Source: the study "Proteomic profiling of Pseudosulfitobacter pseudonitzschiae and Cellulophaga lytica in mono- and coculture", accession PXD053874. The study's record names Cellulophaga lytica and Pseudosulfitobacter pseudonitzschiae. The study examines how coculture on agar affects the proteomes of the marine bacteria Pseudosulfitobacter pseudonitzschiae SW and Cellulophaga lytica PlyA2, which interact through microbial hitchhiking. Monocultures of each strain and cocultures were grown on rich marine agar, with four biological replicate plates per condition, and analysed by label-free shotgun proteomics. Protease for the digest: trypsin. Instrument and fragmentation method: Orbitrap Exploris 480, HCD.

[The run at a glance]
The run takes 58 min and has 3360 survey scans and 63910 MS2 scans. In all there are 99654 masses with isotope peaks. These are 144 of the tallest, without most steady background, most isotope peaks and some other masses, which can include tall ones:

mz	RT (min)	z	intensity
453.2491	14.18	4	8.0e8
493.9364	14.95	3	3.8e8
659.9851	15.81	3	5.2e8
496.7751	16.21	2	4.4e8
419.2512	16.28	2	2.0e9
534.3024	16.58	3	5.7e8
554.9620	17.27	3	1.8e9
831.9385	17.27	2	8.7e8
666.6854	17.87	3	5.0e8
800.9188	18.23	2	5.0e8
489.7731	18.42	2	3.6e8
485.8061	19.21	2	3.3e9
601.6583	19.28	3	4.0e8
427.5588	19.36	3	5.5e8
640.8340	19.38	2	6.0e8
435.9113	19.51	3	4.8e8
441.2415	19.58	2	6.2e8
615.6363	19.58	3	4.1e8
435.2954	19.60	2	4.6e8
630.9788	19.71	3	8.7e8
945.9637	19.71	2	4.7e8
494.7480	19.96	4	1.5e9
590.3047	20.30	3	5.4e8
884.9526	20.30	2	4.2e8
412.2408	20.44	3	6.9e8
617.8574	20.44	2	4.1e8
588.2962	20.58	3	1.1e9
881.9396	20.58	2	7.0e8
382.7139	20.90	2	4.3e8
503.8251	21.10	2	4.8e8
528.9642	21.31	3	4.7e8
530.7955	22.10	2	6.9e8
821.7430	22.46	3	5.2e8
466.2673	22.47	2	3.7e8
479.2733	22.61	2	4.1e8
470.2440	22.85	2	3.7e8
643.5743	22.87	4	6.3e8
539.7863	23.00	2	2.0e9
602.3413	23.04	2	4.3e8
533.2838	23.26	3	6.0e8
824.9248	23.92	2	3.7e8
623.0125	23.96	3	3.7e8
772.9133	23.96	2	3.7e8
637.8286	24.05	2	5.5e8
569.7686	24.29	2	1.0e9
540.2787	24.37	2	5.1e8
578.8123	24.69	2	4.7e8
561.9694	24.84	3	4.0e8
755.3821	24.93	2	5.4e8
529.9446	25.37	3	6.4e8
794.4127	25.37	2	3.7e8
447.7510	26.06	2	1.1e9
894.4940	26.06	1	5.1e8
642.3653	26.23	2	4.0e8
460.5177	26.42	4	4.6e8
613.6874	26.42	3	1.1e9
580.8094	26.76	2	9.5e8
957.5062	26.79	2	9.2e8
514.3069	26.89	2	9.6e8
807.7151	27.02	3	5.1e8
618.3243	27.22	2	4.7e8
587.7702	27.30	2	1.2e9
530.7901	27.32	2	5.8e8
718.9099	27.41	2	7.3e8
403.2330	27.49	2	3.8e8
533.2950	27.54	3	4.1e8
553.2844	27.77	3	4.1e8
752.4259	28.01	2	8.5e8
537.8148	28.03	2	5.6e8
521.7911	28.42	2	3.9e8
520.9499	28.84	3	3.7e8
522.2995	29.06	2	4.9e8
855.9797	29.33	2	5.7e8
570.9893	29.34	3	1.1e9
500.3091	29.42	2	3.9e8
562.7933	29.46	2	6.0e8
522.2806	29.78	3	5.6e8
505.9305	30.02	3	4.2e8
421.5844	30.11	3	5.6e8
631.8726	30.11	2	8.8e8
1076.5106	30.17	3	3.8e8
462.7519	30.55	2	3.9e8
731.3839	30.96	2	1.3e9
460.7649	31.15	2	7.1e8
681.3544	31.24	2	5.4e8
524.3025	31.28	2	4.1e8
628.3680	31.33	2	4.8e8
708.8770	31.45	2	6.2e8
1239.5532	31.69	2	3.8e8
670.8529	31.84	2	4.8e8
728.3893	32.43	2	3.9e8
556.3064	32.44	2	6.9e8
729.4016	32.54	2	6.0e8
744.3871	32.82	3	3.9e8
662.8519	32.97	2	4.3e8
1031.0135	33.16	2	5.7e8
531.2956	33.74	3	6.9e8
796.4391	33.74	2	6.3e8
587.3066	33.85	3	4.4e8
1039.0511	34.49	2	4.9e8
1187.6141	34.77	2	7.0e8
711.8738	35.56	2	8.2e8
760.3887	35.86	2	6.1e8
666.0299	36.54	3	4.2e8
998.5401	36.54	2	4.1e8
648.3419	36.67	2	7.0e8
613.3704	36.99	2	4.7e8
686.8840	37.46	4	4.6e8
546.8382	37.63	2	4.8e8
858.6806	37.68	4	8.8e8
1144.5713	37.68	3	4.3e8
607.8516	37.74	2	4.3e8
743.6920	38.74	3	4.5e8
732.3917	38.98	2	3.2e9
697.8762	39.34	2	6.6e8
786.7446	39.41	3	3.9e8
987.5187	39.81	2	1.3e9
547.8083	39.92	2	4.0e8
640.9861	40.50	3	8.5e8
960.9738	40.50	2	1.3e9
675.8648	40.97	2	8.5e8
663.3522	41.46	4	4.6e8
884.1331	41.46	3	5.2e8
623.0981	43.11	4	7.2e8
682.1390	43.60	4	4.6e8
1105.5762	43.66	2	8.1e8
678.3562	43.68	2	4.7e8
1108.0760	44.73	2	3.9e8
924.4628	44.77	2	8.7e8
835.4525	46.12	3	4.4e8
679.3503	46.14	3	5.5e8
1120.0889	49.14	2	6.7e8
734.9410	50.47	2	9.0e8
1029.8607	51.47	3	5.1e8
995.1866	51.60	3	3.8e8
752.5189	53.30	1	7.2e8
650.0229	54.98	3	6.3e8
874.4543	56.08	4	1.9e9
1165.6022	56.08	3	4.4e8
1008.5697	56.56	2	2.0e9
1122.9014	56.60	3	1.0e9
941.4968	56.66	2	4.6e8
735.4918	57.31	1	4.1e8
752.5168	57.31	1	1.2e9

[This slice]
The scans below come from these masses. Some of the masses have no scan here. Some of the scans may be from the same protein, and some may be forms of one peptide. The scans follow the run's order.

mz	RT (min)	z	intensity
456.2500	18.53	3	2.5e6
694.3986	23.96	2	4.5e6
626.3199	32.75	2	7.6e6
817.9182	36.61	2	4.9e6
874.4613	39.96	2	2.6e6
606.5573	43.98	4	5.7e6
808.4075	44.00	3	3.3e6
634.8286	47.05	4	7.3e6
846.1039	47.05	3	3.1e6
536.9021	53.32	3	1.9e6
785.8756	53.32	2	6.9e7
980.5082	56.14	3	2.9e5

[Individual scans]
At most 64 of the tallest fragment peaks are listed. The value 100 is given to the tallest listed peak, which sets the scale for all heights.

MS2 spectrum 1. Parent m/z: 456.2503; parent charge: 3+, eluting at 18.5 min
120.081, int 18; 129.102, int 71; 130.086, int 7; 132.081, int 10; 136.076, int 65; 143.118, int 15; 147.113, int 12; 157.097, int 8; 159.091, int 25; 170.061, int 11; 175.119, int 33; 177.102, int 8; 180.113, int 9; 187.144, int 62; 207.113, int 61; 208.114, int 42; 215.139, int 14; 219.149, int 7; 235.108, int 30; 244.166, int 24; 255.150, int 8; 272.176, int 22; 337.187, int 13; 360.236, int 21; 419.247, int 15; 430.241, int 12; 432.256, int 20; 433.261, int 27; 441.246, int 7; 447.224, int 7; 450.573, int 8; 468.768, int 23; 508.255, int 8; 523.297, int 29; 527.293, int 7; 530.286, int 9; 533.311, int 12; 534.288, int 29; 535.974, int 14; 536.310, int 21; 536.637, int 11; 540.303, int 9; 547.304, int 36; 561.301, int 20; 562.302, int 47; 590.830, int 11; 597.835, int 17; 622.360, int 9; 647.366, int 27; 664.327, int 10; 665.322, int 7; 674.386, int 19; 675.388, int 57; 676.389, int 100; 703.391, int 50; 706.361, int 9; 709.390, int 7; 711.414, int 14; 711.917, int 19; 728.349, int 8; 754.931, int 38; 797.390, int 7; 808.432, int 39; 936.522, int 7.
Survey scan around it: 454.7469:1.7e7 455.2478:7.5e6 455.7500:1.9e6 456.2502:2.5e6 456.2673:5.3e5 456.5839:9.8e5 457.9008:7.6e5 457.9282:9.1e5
Candidates: no confident match

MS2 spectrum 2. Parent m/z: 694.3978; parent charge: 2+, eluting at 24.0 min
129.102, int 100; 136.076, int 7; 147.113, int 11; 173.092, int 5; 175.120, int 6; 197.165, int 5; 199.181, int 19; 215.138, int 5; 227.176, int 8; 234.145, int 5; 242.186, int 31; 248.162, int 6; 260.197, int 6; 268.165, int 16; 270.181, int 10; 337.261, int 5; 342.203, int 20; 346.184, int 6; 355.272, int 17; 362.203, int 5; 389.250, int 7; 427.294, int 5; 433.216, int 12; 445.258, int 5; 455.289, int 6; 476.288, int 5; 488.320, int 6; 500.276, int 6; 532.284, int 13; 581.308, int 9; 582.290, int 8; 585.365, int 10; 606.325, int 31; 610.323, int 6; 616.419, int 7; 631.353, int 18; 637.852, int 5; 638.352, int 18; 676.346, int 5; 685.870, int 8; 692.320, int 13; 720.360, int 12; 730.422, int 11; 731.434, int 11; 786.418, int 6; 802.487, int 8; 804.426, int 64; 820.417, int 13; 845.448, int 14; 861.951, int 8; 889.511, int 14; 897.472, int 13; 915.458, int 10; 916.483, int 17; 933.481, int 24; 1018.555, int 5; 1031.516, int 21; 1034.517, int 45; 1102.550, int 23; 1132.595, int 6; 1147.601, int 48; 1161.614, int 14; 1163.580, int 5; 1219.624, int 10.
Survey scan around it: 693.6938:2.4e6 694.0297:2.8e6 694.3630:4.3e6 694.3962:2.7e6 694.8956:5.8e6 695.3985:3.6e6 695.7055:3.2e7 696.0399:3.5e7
Candidates: {"LIDILKSNNETK": 0.99}
Labelled peaks:
129.102, int 100 "y(1)-H2O"; 136.076, int 7 "unknown"; 147.113, int 11 "y(1)"; 173.092, int 5 "unknown"; 175.120, int 6 "unknown"; 197.165, int 5 "unknown"; 199.181, int 19 "a(2)"; 215.138, int 5 "unknown"; 227.176, int 8 "b(2)"; 234.145, int 5 "unknown"; 242.186, int 31 "unknown"; 248.162, int 6 "y(2)"; 260.197, int 6 "unknown"; 268.165, int 16 "unknown"; 270.181, int 10 "unknown"; 337.261, int 5 "unknown"; 342.203, int 20 "b(3)"; 346.184, int 6 "unknown"; 355.272, int 17 "unknown"; 362.203, int 5 "unknown"; 389.250, int 7 "unknown"; 427.294, int 5 "a(4)"; 433.216, int 12 "unknown"; 445.258, int 5 "unknown"; 455.289, int 6 "b(4)"; 476.288, int 5 "unknown"; 488.320, int 6 "unknown"; 500.276, int 6 "unknown"; 532.284, int 13 "unknown"; 581.308, int 9 "y(10)²⁺"; 582.290, int 8 "unknown"; 585.365, int 10 "unknown"; 606.325, int 31 "unknown"; 610.323, int 6 "unknown"; 616.419, int 7 "unknown"; 631.353, int 18 "unknown"; 637.852, int 5 "y(11)²⁺"; 638.352, int 18 "unknown"; 676.346, int 5 "unknown"; 685.870, int 8 "unknown"; 692.320, int 13 "y(6)"; 720.360, int 12 "unknown"; 730.422, int 11 "unknown"; 731.434, int 11 "unknown"; 786.418, int 6 "unknown"; 802.487, int 8 "unknown"; 804.426, int 64 "unknown"; 820.417, int 13 "y(7)"; 845.448, int 14 "unknown"; 861.951, int 8 "unknown"; 889.511, int 14 "unknown"; 897.472, int 13 "unknown"; 915.458, int 10 "unknown"; 916.483, int 17 "y(8)-NH3"; 933.481, int 24 "unknown"; 1018.555, int 5 "unknown"; 1031.516, int 21 "unknown"; 1034.517, int 45 "unknown"; 1102.550, int 23 "unknown"; 1132.595, int 6 "unknown"; 1147.601, int 48 "unknown"; 1161.614, int 14 "y(10)"; 1163.580, int 5 "unknown"; 1219.624, int 10 "unknown".

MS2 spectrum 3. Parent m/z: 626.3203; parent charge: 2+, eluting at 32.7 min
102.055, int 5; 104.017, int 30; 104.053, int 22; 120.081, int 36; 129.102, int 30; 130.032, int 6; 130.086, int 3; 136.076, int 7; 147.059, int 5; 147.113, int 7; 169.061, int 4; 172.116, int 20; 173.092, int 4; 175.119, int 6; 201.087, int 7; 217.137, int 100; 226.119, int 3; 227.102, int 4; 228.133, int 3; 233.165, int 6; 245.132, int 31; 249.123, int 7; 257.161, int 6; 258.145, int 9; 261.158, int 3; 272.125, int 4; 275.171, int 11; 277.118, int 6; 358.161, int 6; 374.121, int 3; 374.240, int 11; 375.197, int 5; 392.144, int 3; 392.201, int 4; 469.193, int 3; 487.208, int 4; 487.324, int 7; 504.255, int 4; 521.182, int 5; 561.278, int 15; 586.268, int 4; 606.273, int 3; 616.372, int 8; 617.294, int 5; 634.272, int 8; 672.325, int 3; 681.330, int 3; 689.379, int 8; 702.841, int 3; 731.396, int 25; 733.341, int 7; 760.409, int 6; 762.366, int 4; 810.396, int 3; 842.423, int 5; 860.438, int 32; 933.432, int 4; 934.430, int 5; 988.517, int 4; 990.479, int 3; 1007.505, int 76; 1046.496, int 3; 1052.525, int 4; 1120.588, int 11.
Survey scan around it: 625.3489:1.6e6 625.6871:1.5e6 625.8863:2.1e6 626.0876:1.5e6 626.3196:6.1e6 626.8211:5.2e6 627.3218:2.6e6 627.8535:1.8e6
Candidates: {"MLFEDELVQK": 0.99}
Labelled peaks:
102.055, int 5 "imm(E)"; 104.017, int 30 "unknown"; 104.053, int 22 "imm(M)"; 120.081, int 36 "imm(F)"; 129.102, int 30 "y(1)-H2O"; 130.032, int 6 "unknown"; 130.086, int 3 "y(1)-NH3"; 136.076, int 7 "unknown"; 147.059, int 5 "unknown"; 147.113, int 7 "y(1)"; 169.061, int 4 "unknown"; 172.116, int 20 "unknown"; 173.092, int 4 "unknown"; 175.119, int 6 "unknown"; 201.087, int 7 "unknown"; 217.137, int 100 "a(2)"; 226.119, int 3 "unknown"; 227.102, int 4 "unknown"; 228.133, int 3 "internal-VQ"; 233.165, int 6 "internal-LF-CO"; 245.132, int 31 "b(2)"; 249.123, int 7 "internal-FE-CO"; 257.161, int 6 "y(2)-H2O"; 258.145, int 9 "y(2)-NH3"; 261.158, int 3 "internal-LF"; 272.125, int 4 "unknown"; 275.171, int 11 "y(2)"; 277.118, int 6 "internal-FE"; 358.161, int 6 "internal-DEL"; 374.121, int 3 "internal-EDE"; 374.240, int 11 "y(3)"; 375.197, int 5 "unknown"; 392.144, int 3 "internal-FED"; 392.201, int 4 "b(3)"; 469.193, int 3 "unknown"; 487.208, int 4 "internal-EDEL"; 487.324, int 7 "y(4)"; 504.255, int 4 "y(8)²⁺"; 521.182, int 5 "unknown"; 561.278, int 15 "unknown"; 586.268, int 4 "unknown"; 606.273, int 3 "unknown"; 616.372, int 8 "y(5)"; 617.294, int 5 "unknown"; 634.272, int 8 "unknown"; 672.325, int 3 "unknown"; 681.330, int 3 "unknown"; 689.379, int 8 "unknown"; 702.841, int 3 "unknown"; 731.396, int 25 "y(6)"; 733.341, int 7 "unknown"; 760.409, int 6 "unknown"; 762.366, int 4 "unknown"; 810.396, int 3 "unknown"; 842.423, int 5 "y(7)-H2O"; 860.438, int 32 "y(7)"; 933.432, int 4 "unknown"; 934.430, int 5 "unknown"; 988.517, int 4 "unknown"; 990.479, int 3 "y(8)-NH3"; 1007.505, int 76 "y(8)"; 1046.496, int 3 "unknown"; 1052.525, int 4 "unknown"; 1120.588, int 11 "y(9)".

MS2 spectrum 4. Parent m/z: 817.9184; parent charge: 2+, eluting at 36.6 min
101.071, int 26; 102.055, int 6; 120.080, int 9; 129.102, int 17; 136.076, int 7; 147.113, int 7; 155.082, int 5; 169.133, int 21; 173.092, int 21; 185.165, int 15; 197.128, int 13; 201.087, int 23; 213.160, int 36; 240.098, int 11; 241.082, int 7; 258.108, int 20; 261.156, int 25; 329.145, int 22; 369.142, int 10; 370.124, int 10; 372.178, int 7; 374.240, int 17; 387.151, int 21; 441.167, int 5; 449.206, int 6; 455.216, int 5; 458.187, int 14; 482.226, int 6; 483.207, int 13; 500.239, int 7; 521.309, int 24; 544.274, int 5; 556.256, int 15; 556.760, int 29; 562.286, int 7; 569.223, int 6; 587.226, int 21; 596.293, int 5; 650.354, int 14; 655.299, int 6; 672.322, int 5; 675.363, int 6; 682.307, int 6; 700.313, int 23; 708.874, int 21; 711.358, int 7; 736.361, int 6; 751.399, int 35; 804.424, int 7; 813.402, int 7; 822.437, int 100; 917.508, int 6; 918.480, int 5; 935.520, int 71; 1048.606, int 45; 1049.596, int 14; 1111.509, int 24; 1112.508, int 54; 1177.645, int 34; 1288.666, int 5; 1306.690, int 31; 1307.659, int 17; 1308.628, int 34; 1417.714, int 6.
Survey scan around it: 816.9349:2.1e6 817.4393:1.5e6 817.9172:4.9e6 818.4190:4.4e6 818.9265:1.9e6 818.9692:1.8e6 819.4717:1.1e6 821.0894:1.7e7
Candidates: {"AEQEELIATEFLNK": 0.99}
Labelled peaks:
101.071, int 26 "imm(Q)"; 102.055, int 6 "imm(E)"; 120.080, int 9 "imm(F)"; 129.102, int 17 "y(1)-H2O"; 136.076, int 7 "unknown"; 147.113, int 7 "y(1)"; 155.082, int 5 "unknown"; 169.133, int 21 "unknown"; 173.092, int 21 "a(2)"; 185.165, int 15 "unknown"; 197.128, int 13 "unknown"; 201.087, int 23 "b(2)"; 213.160, int 36 "unknown"; 240.098, int 11 "internal-EQ-H2O"; 241.082, int 7 "unknown"; 258.108, int 20 "internal-EQ"; 261.156, int 25 "y(2)"; 329.145, int 22 "b(3)"; 369.142, int 10 "internal-EQE-H2O"; 370.124, int 10 "unknown"; 372.178, int 7 "internal-EEL"; 374.240, int 17 "y(3)"; 387.151, int 21 "internal-EQE"; 441.167, int 5 "b(4)-NH3"; 449.206, int 6 "internal-ATEF"; 455.216, int 5 "unknown"; 458.187, int 14 "b(4)"; 482.226, int 6 "unknown"; 483.207, int 13 "unknown"; 500.239, int 7 "internal-QEEL"; 521.309, int 24 "y(4)"; 544.274, int 5 "unknown"; 556.256, int 15 "unknown"; 556.760, int 29 "unknown"; 562.286, int 7 "unknown"; 569.223, int 6 "b(5)-H2O"; 587.226, int 21 "b(5)"; 596.293, int 5 "unknown"; 650.354, int 14 "y(5)"; 655.299, int 6 "unknown"; 672.322, int 5 "a(6)"; 675.363, int 6 "unknown"; 682.307, int 6 "b(6)-H2O"; 700.313, int 23 "b(6)"; 708.874, int 21 "y(12)-H2O²⁺"; 711.358, int 7 "unknown"; 736.361, int 6 "unknown"; 751.399, int 35 "y(6)"; 804.424, int 7 "y(7)-H2O"; 813.402, int 7 "b(7)"; 822.437, int 100 "y(7)"; 917.508, int 6 "y(8)-H2O"; 918.480, int 5 "unknown"; 935.520, int 71 "y(8)"; 1048.606, int 45 "y(9)"; 1049.596, int 14 "unknown"; 1111.509, int 24 "unknown"; 1112.508, int 54 "unknown"; 1177.645, int 34 "y(10)"; 1288.666, int 5 "unknown"; 1306.690, int 31 "y(11)"; 1307.659, int 17 "unknown"; 1308.628, int 34 "unknown"; 1417.714, int 6 "y(12)-NH3".

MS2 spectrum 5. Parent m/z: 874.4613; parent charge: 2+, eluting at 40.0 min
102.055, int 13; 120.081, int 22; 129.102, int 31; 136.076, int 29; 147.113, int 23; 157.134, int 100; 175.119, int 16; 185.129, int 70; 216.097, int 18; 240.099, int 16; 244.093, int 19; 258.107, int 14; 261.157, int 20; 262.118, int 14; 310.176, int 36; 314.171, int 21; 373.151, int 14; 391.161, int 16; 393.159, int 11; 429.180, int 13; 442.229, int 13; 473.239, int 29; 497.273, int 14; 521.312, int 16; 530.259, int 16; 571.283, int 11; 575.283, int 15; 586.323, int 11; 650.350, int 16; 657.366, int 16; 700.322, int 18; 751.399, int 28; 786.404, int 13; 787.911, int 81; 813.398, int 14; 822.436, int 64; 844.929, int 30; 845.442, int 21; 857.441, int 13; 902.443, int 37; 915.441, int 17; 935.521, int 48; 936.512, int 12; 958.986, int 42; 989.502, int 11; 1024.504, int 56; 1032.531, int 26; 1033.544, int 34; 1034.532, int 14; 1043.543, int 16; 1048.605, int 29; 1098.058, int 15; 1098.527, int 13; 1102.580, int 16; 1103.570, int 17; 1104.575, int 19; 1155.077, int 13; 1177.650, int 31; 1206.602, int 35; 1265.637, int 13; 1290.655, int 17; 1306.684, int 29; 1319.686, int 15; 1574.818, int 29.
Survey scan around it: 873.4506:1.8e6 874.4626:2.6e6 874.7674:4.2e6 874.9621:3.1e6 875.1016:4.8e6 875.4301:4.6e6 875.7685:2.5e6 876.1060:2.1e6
Relative to scan 4, this peptide measures about 113.09 Da heavier. The peaks in common include scan 4's y(4), y(5), y(6), y(7), y(8), y(9), y(10) and y(11). Shifted by that mass: that scan's b(2) to 314.171 (b(3) here), b(3) to 442.229 (b(4) here), b(5) to 700.322 (b(6) here), b(6) to 813.398 (b(7) here).
Candidates: {"LAEQEELIATEFLNK": 0.99}
Labelled peaks:
102.055, int 13 "imm(E)"; 120.081, int 22 "imm(F)"; 129.102, int 31 "y(1)-H2O"; 136.076, int 29 "unknown"; 147.113, int 23 "y(1)"; 157.134, int 100 "a(2)"; 175.119, int 16 "unknown"; 185.129, int 70 "b(2)"; 216.097, int 18 "unknown"; 240.099, int 16 "unknown"; 244.093, int 19 "unknown"; 258.107, int 14 "unknown"; 261.157, int 20 "y(2)"; 262.118, int 14 "unknown"; 310.176, int 36 "unknown"; 314.171, int 21 "b(3)"; 373.151, int 14 "unknown"; 391.161, int 16 "unknown"; 393.159, int 11 "unknown"; 429.180, int 13 "unknown"; 442.229, int 13 "b(4)"; 473.239, int 29 "unknown"; 497.273, int 14 "unknown"; 521.312, int 16 "y(4)"; 530.259, int 16 "unknown"; 571.283, int 11 "unknown"; 575.283, int 15 "unknown"; 586.323, int 11 "unknown"; 650.350, int 16 "y(5)"; 657.366, int 16 "unknown"; 700.322, int 18 "b(6)"; 751.399, int 28 "y(6)"; 786.404, int 13 "unknown"; 787.911, int 81 "unknown"; 813.398, int 14 "b(7)"; 822.436, int 64 "y(7)"; 844.929, int 30 "unknown"; 845.442, int 21 "unknown"; 857.441, int 13 "unknown"; 902.443, int 37 "unknown"; 915.441, int 17 "unknown"; 935.521, int 48 "y(8)"; 936.512, int 12 "unknown"; 958.986, int 42 "unknown"; 989.502, int 11 "unknown"; 1024.504, int 56 "unknown"; 1032.531, int 26 "unknown"; 1033.544, int 34 "unknown"; 1034.532, int 14 "unknown"; 1043.543, int 16 "unknown"; 1048.605, int 29 "y(9)"; 1098.058, int 15 "unknown"; 1098.527, int 13 "unknown"; 1102.580, int 16 "unknown"; 1103.570, int 17 "unknown"; 1104.575, int 19 "unknown"; 1155.077, int 13 "unknown"; 1177.650, int 31 "y(10)"; 1206.602, int 35 "unknown"; 1265.637, int 13 "unknown"; 1290.655, int 17 "unknown"; 1306.684, int 29 "y(11)"; 1319.686, int 15 "unknown"; 1574.818, int 29 "unknown".
Further peaks fit a co-eluting peptide: ALENFMLDNPGTIYKEEALYYK (3+), giving 310.176 y(2), 473.239 y(3), 575.283 b(5), 586.323 y(4), 657.366 y(5), 786.404 y(6), 915.441 y(7), 1043.543 y(8), 1206.602 y(9), 1319.686 y(10), 1574.818 y(13)

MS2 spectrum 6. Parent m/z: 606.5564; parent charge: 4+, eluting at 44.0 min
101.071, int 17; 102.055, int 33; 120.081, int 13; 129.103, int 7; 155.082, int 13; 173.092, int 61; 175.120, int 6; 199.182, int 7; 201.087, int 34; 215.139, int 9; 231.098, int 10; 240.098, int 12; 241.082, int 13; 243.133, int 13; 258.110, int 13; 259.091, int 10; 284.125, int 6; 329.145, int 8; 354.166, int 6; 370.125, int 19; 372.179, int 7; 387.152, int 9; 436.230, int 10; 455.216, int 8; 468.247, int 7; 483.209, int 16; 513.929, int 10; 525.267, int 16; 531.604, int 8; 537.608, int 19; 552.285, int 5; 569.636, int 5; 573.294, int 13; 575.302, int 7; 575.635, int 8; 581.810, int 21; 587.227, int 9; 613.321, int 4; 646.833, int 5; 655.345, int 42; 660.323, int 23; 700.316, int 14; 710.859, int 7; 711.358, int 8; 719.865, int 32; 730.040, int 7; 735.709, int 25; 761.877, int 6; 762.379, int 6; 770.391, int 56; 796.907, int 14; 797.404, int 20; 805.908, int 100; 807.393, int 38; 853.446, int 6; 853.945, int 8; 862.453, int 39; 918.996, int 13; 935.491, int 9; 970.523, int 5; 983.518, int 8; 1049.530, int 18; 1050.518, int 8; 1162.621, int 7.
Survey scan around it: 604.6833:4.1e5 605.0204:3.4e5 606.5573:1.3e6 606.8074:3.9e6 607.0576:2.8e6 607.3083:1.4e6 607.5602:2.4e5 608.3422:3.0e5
Against scan 4, the neutral mass is about 788.37 Da heavier. The peaks in common include that scan's b(2), b(3), b(5) and b(6). Moved by the same mass: that scan's y(1) to 935.491 (y(7) here), y(2) to 1049.530 (y(8) here), y(3) to 1162.621 (y(9) here).
Candidates: {"AEQEELIATEFLNKFSHFNR": 0.99}
Labelled peaks:
101.071, int 17 "imm(Q)"; 102.055, int 33 "imm(E)"; 120.081, int 13 "imm(F)"; 129.103, int 7 "unknown"; 155.082, int 13 "unknown"; 173.092, int 61 "a(2)"; 175.120, int 6 "y(1)"; 199.182, int 7 "unknown"; 201.087, int 34 "b(2)"; 215.139, int 9 "internal-EL-CO"; 231.098, int 10 "internal-TE"; 240.098, int 12 "internal-EQ-H2O"; 241.082, int 13 "internal-EE-H2O"; 243.133, int 13 "internal-EL"; 258.110, int 13 "internal-EQ"; 259.091, int 10 "internal-EE"; 284.125, int 6 "unknown"; 329.145, int 8 "b(3)"; 354.166, int 6 "internal-EEL-H2O"; 370.125, int 19 "unknown"; 372.179, int 7 "internal-EEL"; 387.152, int 9 "internal-EQE"; 436.230, int 10 "y(3)"; 455.216, int 8 "unknown"; 468.247, int 7 "y(7)²⁺"; 483.209, int 16 "unknown"; 513.929, int 10 "y(12)³⁺"; 525.267, int 16 "y(8)²⁺"; 531.604, int 8 "unknown"; 537.608, int 19 "y(13)³⁺"; 552.285, int 5 "unknown"; 569.636, int 5 "unknown"; 573.294, int 13 "y(4)"; 575.302, int 7 "y(14)³⁺"; 575.635, int 8 "y(14)³⁺ M+1"; 581.810, int 21 "y(9)²⁺"; 587.227, int 9 "b(5)"; 613.321, int 4 "unknown"; 646.833, int 5 "y(10)-NH3²⁺"; 655.345, int 42 "y(10)²⁺"; 660.323, int 23 "y(5)"; 700.316, int 14 "b(6)"; 710.859, int 7 "y(11)-H2O²⁺"; 711.358, int 8 "y(11)-NH3²⁺"; 719.865, int 32 "y(11)²⁺"; 730.040, int 7 "unknown"; 735.709, int 25 "unknown"; 761.877, int 6 "y(12)-NH3²⁺"; 762.379, int 6 "y(12)-NH3²⁺ M+1"; 770.391, int 56 "y(12)²⁺"; 796.907, int 14 "y(13)-H2O²⁺"; 797.404, int 20 "y(13)-NH3²⁺"; 805.908, int 100 "y(13)²⁺"; 807.393, int 38 "y(6)"; 853.446, int 6 "y(14)-H2O²⁺"; 853.945, int 8 "y(14)-NH3²⁺"; 862.453, int 39 "y(14)²⁺"; 918.996, int 13 "y(15)²⁺"; 935.491, int 9 "y(7)"; 970.523, int 5 "unknown"; 983.518, int 8 "y(16)²⁺"; 1049.530, int 18 "y(8)"; 1050.518, int 8 "unknown"; 1162.621, int 7 "y(9)".

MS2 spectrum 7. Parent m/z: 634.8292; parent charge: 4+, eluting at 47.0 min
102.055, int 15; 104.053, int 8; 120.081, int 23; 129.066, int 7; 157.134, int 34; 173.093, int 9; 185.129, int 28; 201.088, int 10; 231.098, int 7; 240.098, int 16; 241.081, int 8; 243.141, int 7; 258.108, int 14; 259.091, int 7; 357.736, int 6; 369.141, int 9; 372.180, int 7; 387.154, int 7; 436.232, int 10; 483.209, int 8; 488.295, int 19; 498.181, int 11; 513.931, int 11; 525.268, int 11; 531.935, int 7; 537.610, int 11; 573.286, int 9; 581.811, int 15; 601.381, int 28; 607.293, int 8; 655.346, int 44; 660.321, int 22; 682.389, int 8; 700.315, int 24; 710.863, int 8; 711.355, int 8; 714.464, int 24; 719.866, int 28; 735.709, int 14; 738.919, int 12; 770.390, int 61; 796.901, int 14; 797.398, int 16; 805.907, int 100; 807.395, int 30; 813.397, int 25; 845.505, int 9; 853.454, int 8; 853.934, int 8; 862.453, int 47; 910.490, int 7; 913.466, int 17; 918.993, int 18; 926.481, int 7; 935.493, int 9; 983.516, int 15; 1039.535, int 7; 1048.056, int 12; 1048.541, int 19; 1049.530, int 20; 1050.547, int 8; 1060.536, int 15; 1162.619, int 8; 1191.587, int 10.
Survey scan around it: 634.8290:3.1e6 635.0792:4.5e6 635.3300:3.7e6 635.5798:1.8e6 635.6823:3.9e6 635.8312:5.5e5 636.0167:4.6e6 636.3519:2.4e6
Compared with scan 6, this peptide measures about 113.09 Da heavier. Recurring here: scan 6's y(11)²⁺, y(12)²⁺, y(12)³⁺, y(13)²⁺, y(13)³⁺, y(14)²⁺, y(15)²⁺ and y(16)²⁺. Shifted by that mass: scan 6's b(5) to 700.315 (b(6) here), b(6) to 813.397 (b(7) here).
Candidates: {"LAEQEELIATEFLNKFSHFNR": 0.99}
Labelled peaks:
102.055, int 15 "imm(E)"; 104.053, int 8 "unknown"; 120.081, int 23 "imm(F)"; 129.066, int 7 "unknown"; 157.134, int 34 "a(2)"; 173.093, int 9 "internal-AT"; 185.129, int 28 "b(2)"; 201.088, int 10 "internal-AE"; 231.098, int 7 "internal-TE"; 240.098, int 16 "internal-EQ-H2O"; 241.081, int 8 "internal-EE-H2O"; 243.141, int 7 "unknown"; 258.108, int 14 "internal-EQ"; 259.091, int 7 "internal-EE"; 357.736, int 6 "unknown"; 369.141, int 9 "internal-EQE-H2O"; 372.180, int 7 "internal-EEL"; 387.154, int 7 "internal-EQE"; 436.232, int 10 "y(3)"; 483.209, int 8 "unknown"; 488.295, int 19 "unknown"; 498.181, int 11 "unknown"; 513.931, int 11 "y(12)³⁺"; 525.268, int 11 "y(8)²⁺"; 531.935, int 7 "unknown"; 537.610, int 11 "y(13)³⁺"; 573.286, int 9 "y(4)"; 581.811, int 15 "y(9)²⁺"; 601.381, int 28 "unknown"; 607.293, int 8 "unknown"; 655.346, int 44 "y(10)²⁺"; 660.321, int 22 "y(5)"; 682.389, int 8 "unknown"; 700.315, int 24 "b(6)"; 710.863, int 8 "y(11)-H2O²⁺"; 711.355, int 8 "y(11)-NH3²⁺"; 714.464, int 24 "unknown"; 719.866, int 28 "y(11)²⁺"; 735.709, int 14 "unknown"; 738.919, int 12 "unknown"; 770.390, int 61 "y(12)²⁺"; 796.901, int 14 "y(13)-H2O²⁺"; 797.398, int 16 "y(13)-NH3²⁺"; 805.907, int 100 "y(13)²⁺"; 807.395, int 30 "y(6)"; 813.397, int 25 "b(7)"; 845.505, int 9 "unknown"; 853.454, int 8 "y(14)-H2O²⁺"; 853.934, int 8 "y(14)-NH3²⁺"; 862.453, int 47 "y(14)²⁺"; 910.490, int 7 "y(15)-NH3²⁺"; 913.466, int 17 "unknown"; 918.993, int 18 "y(15)²⁺"; 926.481, int 7 "b(8)"; 935.493, int 9 "y(7)"; 983.516, int 15 "y(16)²⁺"; 1039.535, int 7 "y(17)-NH3²⁺"; 1048.056, int 12 "unknown"; 1048.541, int 19 "unknown"; 1049.530, int 20 "y(8)"; 1050.547, int 8 "unknown"; 1060.536, int 15 "unknown"; 1162.619, int 8 "y(9)"; 1191.587, int 10 "unknown".

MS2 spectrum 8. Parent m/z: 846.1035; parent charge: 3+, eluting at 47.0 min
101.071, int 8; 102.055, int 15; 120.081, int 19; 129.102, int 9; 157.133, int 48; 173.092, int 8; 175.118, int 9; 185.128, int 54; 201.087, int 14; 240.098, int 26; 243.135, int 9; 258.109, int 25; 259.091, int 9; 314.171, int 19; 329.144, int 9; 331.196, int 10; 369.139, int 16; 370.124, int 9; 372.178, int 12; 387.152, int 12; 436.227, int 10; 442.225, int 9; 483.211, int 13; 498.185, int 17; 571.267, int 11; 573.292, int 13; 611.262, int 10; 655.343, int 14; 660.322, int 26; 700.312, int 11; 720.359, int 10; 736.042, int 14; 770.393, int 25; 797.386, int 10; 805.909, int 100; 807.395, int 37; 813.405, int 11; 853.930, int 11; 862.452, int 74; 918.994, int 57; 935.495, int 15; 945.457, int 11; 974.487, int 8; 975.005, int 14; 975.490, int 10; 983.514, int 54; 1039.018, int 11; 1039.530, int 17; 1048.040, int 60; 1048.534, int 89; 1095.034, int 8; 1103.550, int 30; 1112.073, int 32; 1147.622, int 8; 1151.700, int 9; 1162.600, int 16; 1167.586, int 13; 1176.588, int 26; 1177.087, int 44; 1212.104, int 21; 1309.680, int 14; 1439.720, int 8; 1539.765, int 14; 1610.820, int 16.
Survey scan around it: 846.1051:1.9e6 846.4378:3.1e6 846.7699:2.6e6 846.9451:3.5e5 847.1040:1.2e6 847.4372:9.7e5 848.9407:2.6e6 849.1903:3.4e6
The same neutral mass as scan 7, at another charge and at about the same time. Shared peaks include that scan's y(7), y(9), y(10)²⁺, y(12)²⁺, y(13)²⁺, y(14)²⁺, y(15)²⁺ and y(16)²⁺.
Candidates: {"LAEQEELIATEFLNKFSHFNR": 0.99}
Labelled peaks:
101.071, int 8 "imm(Q)"; 102.055, int 15 "imm(E)"; 120.081, int 19 "imm(F)"; 129.102, int 9 "unknown"; 157.133, int 48 "a(2)"; 173.092, int 8 "internal-AT"; 175.118, int 9 "y(1)"; 185.128, int 54 "b(2)"; 201.087, int 14 "internal-AE"; 240.098, int 26 "internal-EQ-H2O"; 243.135, int 9 "internal-EL"; 258.109, int 25 "internal-EQ"; 259.091, int 9 "internal-EE"; 314.171, int 19 "b(3)"; 329.144, int 9 "internal-AEQ"; 331.196, int 10 "unknown"; 369.139, int 16 "internal-EQE-H2O"; 370.124, int 9 "unknown"; 372.178, int 12 "internal-EEL"; 387.152, int 12 "internal-EQE"; 436.227, int 10 "y(3)"; 442.225, int 9 "b(4)"; 483.211, int 13 "unknown"; 498.185, int 17 "unknown"; 571.267, int 11 "b(5)"; 573.292, int 13 "y(4)"; 611.262, int 10 "unknown"; 655.343, int 14 "y(10)²⁺"; 660.322, int 26 "y(5)"; 700.312, int 11 "b(6)"; 720.359, int 10 "unknown"; 736.042, int 14 "unknown"; 770.393, int 25 "y(12)²⁺"; 797.386, int 10 "y(13)-NH3²⁺"; 805.909, int 100 "y(13)²⁺"; 807.395, int 37 "y(6)"; 813.405, int 11 "b(7)"; 853.930, int 11 "y(14)-NH3²⁺"; 862.452, int 74 "y(14)²⁺"; 918.994, int 57 "y(15)²⁺"; 935.495, int 15 "y(7)"; 945.457, int 11 "unknown"; 974.487, int 8 "unknown"; 975.005, int 14 "y(16)-NH3²⁺"; 975.490, int 10 "unknown"; 983.514, int 54 "y(16)²⁺"; 1039.018, int 11 "y(17)-H2O²⁺"; 1039.530, int 17 "y(17)-NH3²⁺"; 1048.040, int 60 "y(17)²⁺"; 1048.534, int 89 "y(17)²⁺ M+1"; 1095.034, int 8 "unknown"; 1103.550, int 30 "y(18)-NH3²⁺"; 1112.073, int 32 "y(18)²⁺"; 1147.622, int 8 "unknown"; 1151.700, int 9 "unknown"; 1162.600, int 16 "y(9)"; 1167.586, int 13 "y(19)-H2O²⁺"; 1176.588, int 26 "y(19)²⁺"; 1177.087, int 44 "y(19)²⁺ M+1"; 1212.104, int 21 "y(20)²⁺"; 1309.680, int 14 "y(10)"; 1439.720, int 8 "unknown"; 1539.765, int 14 "y(12)"; 1610.820, int 16 "y(13)".

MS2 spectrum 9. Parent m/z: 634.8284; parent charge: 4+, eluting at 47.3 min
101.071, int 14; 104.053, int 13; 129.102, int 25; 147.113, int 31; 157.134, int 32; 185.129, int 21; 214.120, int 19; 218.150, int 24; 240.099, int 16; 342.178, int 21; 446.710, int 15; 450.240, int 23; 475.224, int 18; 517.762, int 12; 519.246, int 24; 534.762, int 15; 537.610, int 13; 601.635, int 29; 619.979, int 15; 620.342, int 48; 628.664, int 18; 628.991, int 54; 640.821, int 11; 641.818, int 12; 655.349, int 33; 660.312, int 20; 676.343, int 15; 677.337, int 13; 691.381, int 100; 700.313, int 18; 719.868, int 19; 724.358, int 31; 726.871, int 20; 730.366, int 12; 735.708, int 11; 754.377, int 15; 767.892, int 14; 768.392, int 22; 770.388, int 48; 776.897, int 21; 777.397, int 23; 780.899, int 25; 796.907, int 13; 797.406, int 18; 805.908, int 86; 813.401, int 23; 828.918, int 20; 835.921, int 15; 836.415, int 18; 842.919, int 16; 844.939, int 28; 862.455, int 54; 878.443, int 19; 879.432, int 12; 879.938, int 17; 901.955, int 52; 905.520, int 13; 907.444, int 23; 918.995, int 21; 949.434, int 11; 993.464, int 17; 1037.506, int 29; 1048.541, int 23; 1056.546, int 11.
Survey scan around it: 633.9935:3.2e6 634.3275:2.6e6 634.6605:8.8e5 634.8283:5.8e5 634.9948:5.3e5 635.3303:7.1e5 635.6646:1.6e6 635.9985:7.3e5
Same precursor as scan 7 and at about the same time. Recurring here: that scan's y(5), y(10)²⁺, y(11)²⁺, y(12)²⁺, y(13)²⁺, y(13)³⁺, y(14)²⁺ and y(15)²⁺.
Candidates: {"LAEQEELIATEFLNKFSHFNR": 0.90}
Labelled peaks:
101.071, int 14 "imm(Q)"; 104.053, int 13 "unknown"; 129.102, int 25 "unknown"; 147.113, int 31 "unknown"; 157.134, int 32 "a(2)"; 185.129, int 21 "b(2)"; 214.120, int 19 "unknown"; 218.150, int 24 "unknown"; 240.099, int 16 "unknown"; 342.178, int 21 "unknown"; 446.710, int 15 "unknown"; 450.240, int 23 "unknown"; 475.224, int 18 "unknown"; 517.762, int 12 "unknown"; 519.246, int 24 "unknown"; 534.762, int 15 "unknown"; 537.610, int 13 "y(13)³⁺"; 601.635, int 29 "unknown"; 619.979, int 15 "unknown"; 620.342, int 48 "unknown"; 628.664, int 18 "unknown"; 628.991, int 54 "unknown"; 640.821, int 11 "unknown"; 641.818, int 12 "unknown"; 655.349, int 33 "y(10)²⁺"; 660.312, int 20 "y(5)"; 676.343, int 15 "unknown"; 677.337, int 13 "unknown"; 691.381, int 100 "unknown"; 700.313, int 18 "b(6)"; 719.868, int 19 "y(11)²⁺"; 724.358, int 31 "unknown"; 726.871, int 20 "unknown"; 730.366, int 12 "unknown"; 735.708, int 11 "unknown"; 754.377, int 15 "unknown"; 767.892, int 14 "unknown"; 768.392, int 22 "unknown"; 770.388, int 48 "y(12)²⁺"; 776.897, int 21 "unknown"; 777.397, int 23 "unknown"; 780.899, int 25 "unknown"; 796.907, int 13 "y(13)-H2O²⁺"; 797.406, int 18 "y(13)-NH3²⁺"; 805.908, int 86 "y(13)²⁺"; 813.401, int 23 "b(7)"; 828.918, int 20 "unknown"; 835.921, int 15 "unknown"; 836.415, int 18 "unknown"; 842.919, int 16 "unknown"; 844.939, int 28 "unknown"; 862.455, int 54 "y(14)²⁺"; 878.443, int 19 "unknown"; 879.432, int 12 "unknown"; 879.938, int 17 "unknown"; 901.955, int 52 "unknown"; 905.520, int 13 "unknown"; 907.444, int 23 "unknown"; 918.995, int 21 "y(15)²⁺"; 949.434, int 11 "unknown"; 993.464, int 17 "unknown"; 1037.506, int 29 "unknown"; 1048.541, int 23 "unknown"; 1056.546, int 11 "unknown".

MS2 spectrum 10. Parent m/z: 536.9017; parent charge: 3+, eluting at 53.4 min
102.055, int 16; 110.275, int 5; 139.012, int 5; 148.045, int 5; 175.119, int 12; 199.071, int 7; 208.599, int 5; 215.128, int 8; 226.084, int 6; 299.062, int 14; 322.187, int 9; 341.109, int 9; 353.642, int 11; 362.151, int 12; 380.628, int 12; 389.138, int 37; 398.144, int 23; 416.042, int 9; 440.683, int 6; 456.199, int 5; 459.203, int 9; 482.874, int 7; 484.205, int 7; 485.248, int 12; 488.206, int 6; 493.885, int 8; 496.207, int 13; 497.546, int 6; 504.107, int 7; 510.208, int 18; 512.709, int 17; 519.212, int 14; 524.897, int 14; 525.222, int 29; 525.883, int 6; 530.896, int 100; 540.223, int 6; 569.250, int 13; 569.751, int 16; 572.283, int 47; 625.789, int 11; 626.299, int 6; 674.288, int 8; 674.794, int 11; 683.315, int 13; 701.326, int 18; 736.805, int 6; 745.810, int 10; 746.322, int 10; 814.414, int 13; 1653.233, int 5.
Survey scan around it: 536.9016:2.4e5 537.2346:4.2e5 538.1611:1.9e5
Candidates: {"ENDILGDLESYFR plus a calcium ion in place of two protons (+37.947 Da), site not determined": 0.90}
Labelled peaks:
102.055, int 16 "a(1)"; 110.275, int 5 "unknown"; 139.012, int 5 "unknown"; 148.045, int 5 "unknown"; 175.119, int 12 "y(1)"; 199.071, int 7 "unknown"; 208.599, int 5 "unknown"; 215.128, int 8 "unknown"; 226.084, int 6 "b(2)-H2O"; 299.062, int 14 "unknown"; 322.187, int 9 "y(2)"; 341.109, int 9 "b(3)-H2O"; 353.642, int 11 "unknown"; 362.151, int 12 "unknown"; 380.628, int 12 "unknown"; 389.138, int 37 "unknown"; 398.144, int 23 "unknown"; 416.042, int 9 "unknown"; 440.683, int 6 "unknown"; 456.199, int 5 "unknown"; 459.203, int 9 "unknown"; 482.874, int 7 "unknown"; 484.205, int 7 "y(7)²⁺"; 485.248, int 12 "y(3)"; 488.206, int 6 "unknown"; 493.885, int 8 "y(12)³⁺"; 496.207, int 13 "unknown"; 497.546, int 6 "unknown"; 504.107, int 7 "unknown"; 510.208, int 18 "unknown"; 512.709, int 17 "y(8)²⁺"; 519.212, int 14 "unknown"; 524.897, int 14 "unknown"; 525.222, int 29 "unknown"; 525.883, int 6 "unknown"; 530.896, int 100 "prec-H2O³⁺"; 540.223, int 6 "unknown"; 569.250, int 13 "y(9)²⁺"; 569.751, int 16 "y(9)²⁺ M+1"; 572.283, int 47 "y(4)"; 625.789, int 11 "y(10)²⁺"; 626.299, int 6 "unknown"; 674.288, int 8 "y(11)-H2O²⁺"; 674.794, int 11 "y(11)-NH3²⁺"; 683.315, int 13 "y(11)²⁺"; 701.326, int 18 "y(5)"; 736.805, int 6 "unknown"; 745.810, int 10 "unknown"; 746.322, int 10 "unknown"; 814.414, int 13 "y(6)"; 1653.233, int 5 "unknown".

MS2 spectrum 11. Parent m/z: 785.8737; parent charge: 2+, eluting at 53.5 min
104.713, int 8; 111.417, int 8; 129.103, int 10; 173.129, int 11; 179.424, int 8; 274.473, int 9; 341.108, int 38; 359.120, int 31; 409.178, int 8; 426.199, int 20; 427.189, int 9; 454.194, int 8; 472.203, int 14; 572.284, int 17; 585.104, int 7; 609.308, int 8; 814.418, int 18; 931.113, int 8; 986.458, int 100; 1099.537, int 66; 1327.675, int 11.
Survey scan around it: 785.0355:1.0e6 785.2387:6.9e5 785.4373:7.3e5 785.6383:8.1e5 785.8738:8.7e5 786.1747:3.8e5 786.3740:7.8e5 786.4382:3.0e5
Candidates: {"ENDILGDLESYFR": 0.99}
Labelled peaks:
104.713, int 8 "unknown"; 111.417, int 8 "unknown"; 129.103, int 10 "unknown"; 173.129, int 11 "unknown"; 179.424, int 8 "unknown"; 274.473, int 9 "unknown"; 341.108, int 38 "b(3)-H2O"; 359.120, int 31 "b(3)"; 409.178, int 8 "unknown"; 426.199, int 20 "unknown"; 427.189, int 9 "unknown"; 454.194, int 8 "b(4)-H2O"; 472.203, int 14 "b(4)"; 572.284, int 17 "y(4)"; 585.104, int 7 "unknown"; 609.308, int 8 "unknown"; 814.418, int 18 "y(6)"; 931.113, int 8 "unknown"; 986.458, int 100 "y(8)"; 1099.537, int 66 "y(9)"; 1327.675, int 11 "y(11)".

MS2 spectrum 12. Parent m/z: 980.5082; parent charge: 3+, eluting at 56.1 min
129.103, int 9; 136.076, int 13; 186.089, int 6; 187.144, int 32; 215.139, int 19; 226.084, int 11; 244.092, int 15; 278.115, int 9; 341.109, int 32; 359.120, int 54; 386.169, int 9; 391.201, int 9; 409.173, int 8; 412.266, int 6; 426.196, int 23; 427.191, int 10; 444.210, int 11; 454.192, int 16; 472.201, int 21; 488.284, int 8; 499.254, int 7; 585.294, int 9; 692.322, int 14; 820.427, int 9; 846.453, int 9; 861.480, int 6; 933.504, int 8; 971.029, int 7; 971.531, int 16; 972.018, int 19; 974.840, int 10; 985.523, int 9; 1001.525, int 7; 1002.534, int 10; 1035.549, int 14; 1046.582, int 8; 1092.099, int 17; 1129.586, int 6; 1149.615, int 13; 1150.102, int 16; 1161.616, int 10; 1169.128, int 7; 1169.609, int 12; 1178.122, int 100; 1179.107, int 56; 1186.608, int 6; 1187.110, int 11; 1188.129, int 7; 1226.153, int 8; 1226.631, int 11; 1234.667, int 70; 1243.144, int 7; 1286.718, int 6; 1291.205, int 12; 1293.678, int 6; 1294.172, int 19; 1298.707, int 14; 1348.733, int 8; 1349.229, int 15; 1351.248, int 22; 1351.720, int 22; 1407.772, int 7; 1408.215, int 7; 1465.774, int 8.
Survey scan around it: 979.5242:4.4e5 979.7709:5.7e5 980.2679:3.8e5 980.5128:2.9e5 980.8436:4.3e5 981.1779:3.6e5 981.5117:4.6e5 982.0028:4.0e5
Relative to scan 2, the neutral mass is about 1551.72 Da heavier. Shared peaks include scan 2's y(6), y(7) and y(10).
Candidates: {"ENDILGDLESYFRLIDILKSNNETK": 0.99}
Labelled peaks:
129.103, int 9 "y(1)-H2O"; 136.076, int 13 "imm(Y)"; 186.089, int 6 "unknown"; 187.144, int 32 "unknown"; 215.139, int 19 "unknown"; 226.084, int 11 "b(2)-H2O"; 244.092, int 15 "b(2)"; 278.115, int 9 "unknown"; 341.109, int 32 "b(3)-H2O"; 359.120, int 54 "b(3)"; 386.169, int 9 "unknown"; 391.201, int 9 "unknown"; 409.173, int 8 "unknown"; 412.266, int 6 "unknown"; 426.196, int 23 "unknown"; 427.191, int 10 "unknown"; 444.210, int 11 "a(4)"; 454.192, int 16 "b(4)-H2O"; 472.201, int 21 "b(4)"; 488.284, int 8 "unknown"; 499.254, int 7 "unknown"; 585.294, int 9 "b(5)"; 692.322, int 14 "y(6)"; 820.427, int 9 "y(7)"; 846.453, int 9 "unknown"; 861.480, int 6 "unknown"; 933.504, int 8 "y(8)"; 971.029, int 7 "y(16)²⁺"; 971.531, int 16 "y(16)²⁺ M+1"; 972.018, int 19 "unknown"; 974.840, int 10 "prec-NH3³⁺"; 985.523, int 9 "unknown"; 1001.525, int 7 "unknown"; 1002.534, int 10 "unknown"; 1035.549, int 14 "y(17)²⁺"; 1046.582, int 8 "y(9)"; 1092.099, int 17 "y(18)²⁺"; 1129.586, int 6 "unknown"; 1149.615, int 13 "y(19)²⁺"; 1150.102, int 16 "unknown"; 1161.616, int 10 "y(10)"; 1169.128, int 7 "y(20)-H2O²⁺"; 1169.609, int 12 "y(20)-NH3²⁺"; 1178.122, int 100 "y(20)²⁺"; 1179.107, int 56 "unknown"; 1186.608, int 6 "unknown"; 1187.110, int 11 "unknown"; 1188.129, int 7 "unknown"; 1226.153, int 8 "y(21)-NH3²⁺"; 1226.631, int 11 "unknown"; 1234.667, int 70 "y(21)²⁺"; 1243.144, int 7 "unknown"; 1286.718, int 6 "unknown"; 1291.205, int 12 "y(22)²⁺"; 1293.678, int 6 "unknown"; 1294.172, int 19 "unknown"; 1298.707, int 14 "unknown"; 1348.733, int 8 "y(23)²⁺"; 1349.229, int 15 "y(23)²⁺ M+1"; 1351.248, int 22 "unknown"; 1351.720, int 22 "unknown"; 1407.772, int 7 "unknown"; 1408.215, int 7 "unknown"; 1465.774, int 8 "unknown".

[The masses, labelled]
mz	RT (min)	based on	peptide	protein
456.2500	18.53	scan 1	not assigned	-
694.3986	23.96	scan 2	LIDILKSNNETK	DUF2723 domain-containing protein (F0RCH5)
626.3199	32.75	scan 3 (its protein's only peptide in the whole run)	MLFEDELVQK	Cytochrome oxidase maturation protein, cbb3-type (F0RDW0) (rests on one peptide)
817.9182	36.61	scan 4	AEQEELIATEFLNK	DUF2723 domain-containing protein (F0RCH5)
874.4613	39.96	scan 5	LAEQEELIATEFLNK	DUF2723 domain-containing protein (F0RCH5)
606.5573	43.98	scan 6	AEQEELIATEFLNKFSHFNR	DUF2723 domain-containing protein (F0RCH5)
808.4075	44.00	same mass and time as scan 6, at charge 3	AEQEELIATEFLNKFSHFNR	DUF2723 domain-containing protein (F0RCH5)
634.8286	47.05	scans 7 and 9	LAEQEELIATEFLNKFSHFNR	DUF2723 domain-containing protein (F0RCH5)
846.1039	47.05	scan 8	LAEQEELIATEFLNKFSHFNR	DUF2723 domain-containing protein (F0RCH5)
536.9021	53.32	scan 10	ENDILGDLESYFR with a calcium ion in place of two protons (+37.947 Da); the site is not settled	DUF2723 domain-containing protein (F0RCH5)
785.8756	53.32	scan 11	ENDILGDLESYFR	DUF2723 domain-containing protein (F0RCH5)
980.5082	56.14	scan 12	ENDILGDLESYFRLIDILKSNNETK	DUF2723 domain-containing protein (F0RCH5)

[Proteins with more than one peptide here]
- Scans 2, 4, 5, 6, 7, 8, 9, 10, 11 and 12: 7 peptides of DUF2723 domain-containing protein (Celly_1849, F0RCH5). These scans cover residues 1034-1079 of its 1117 residues.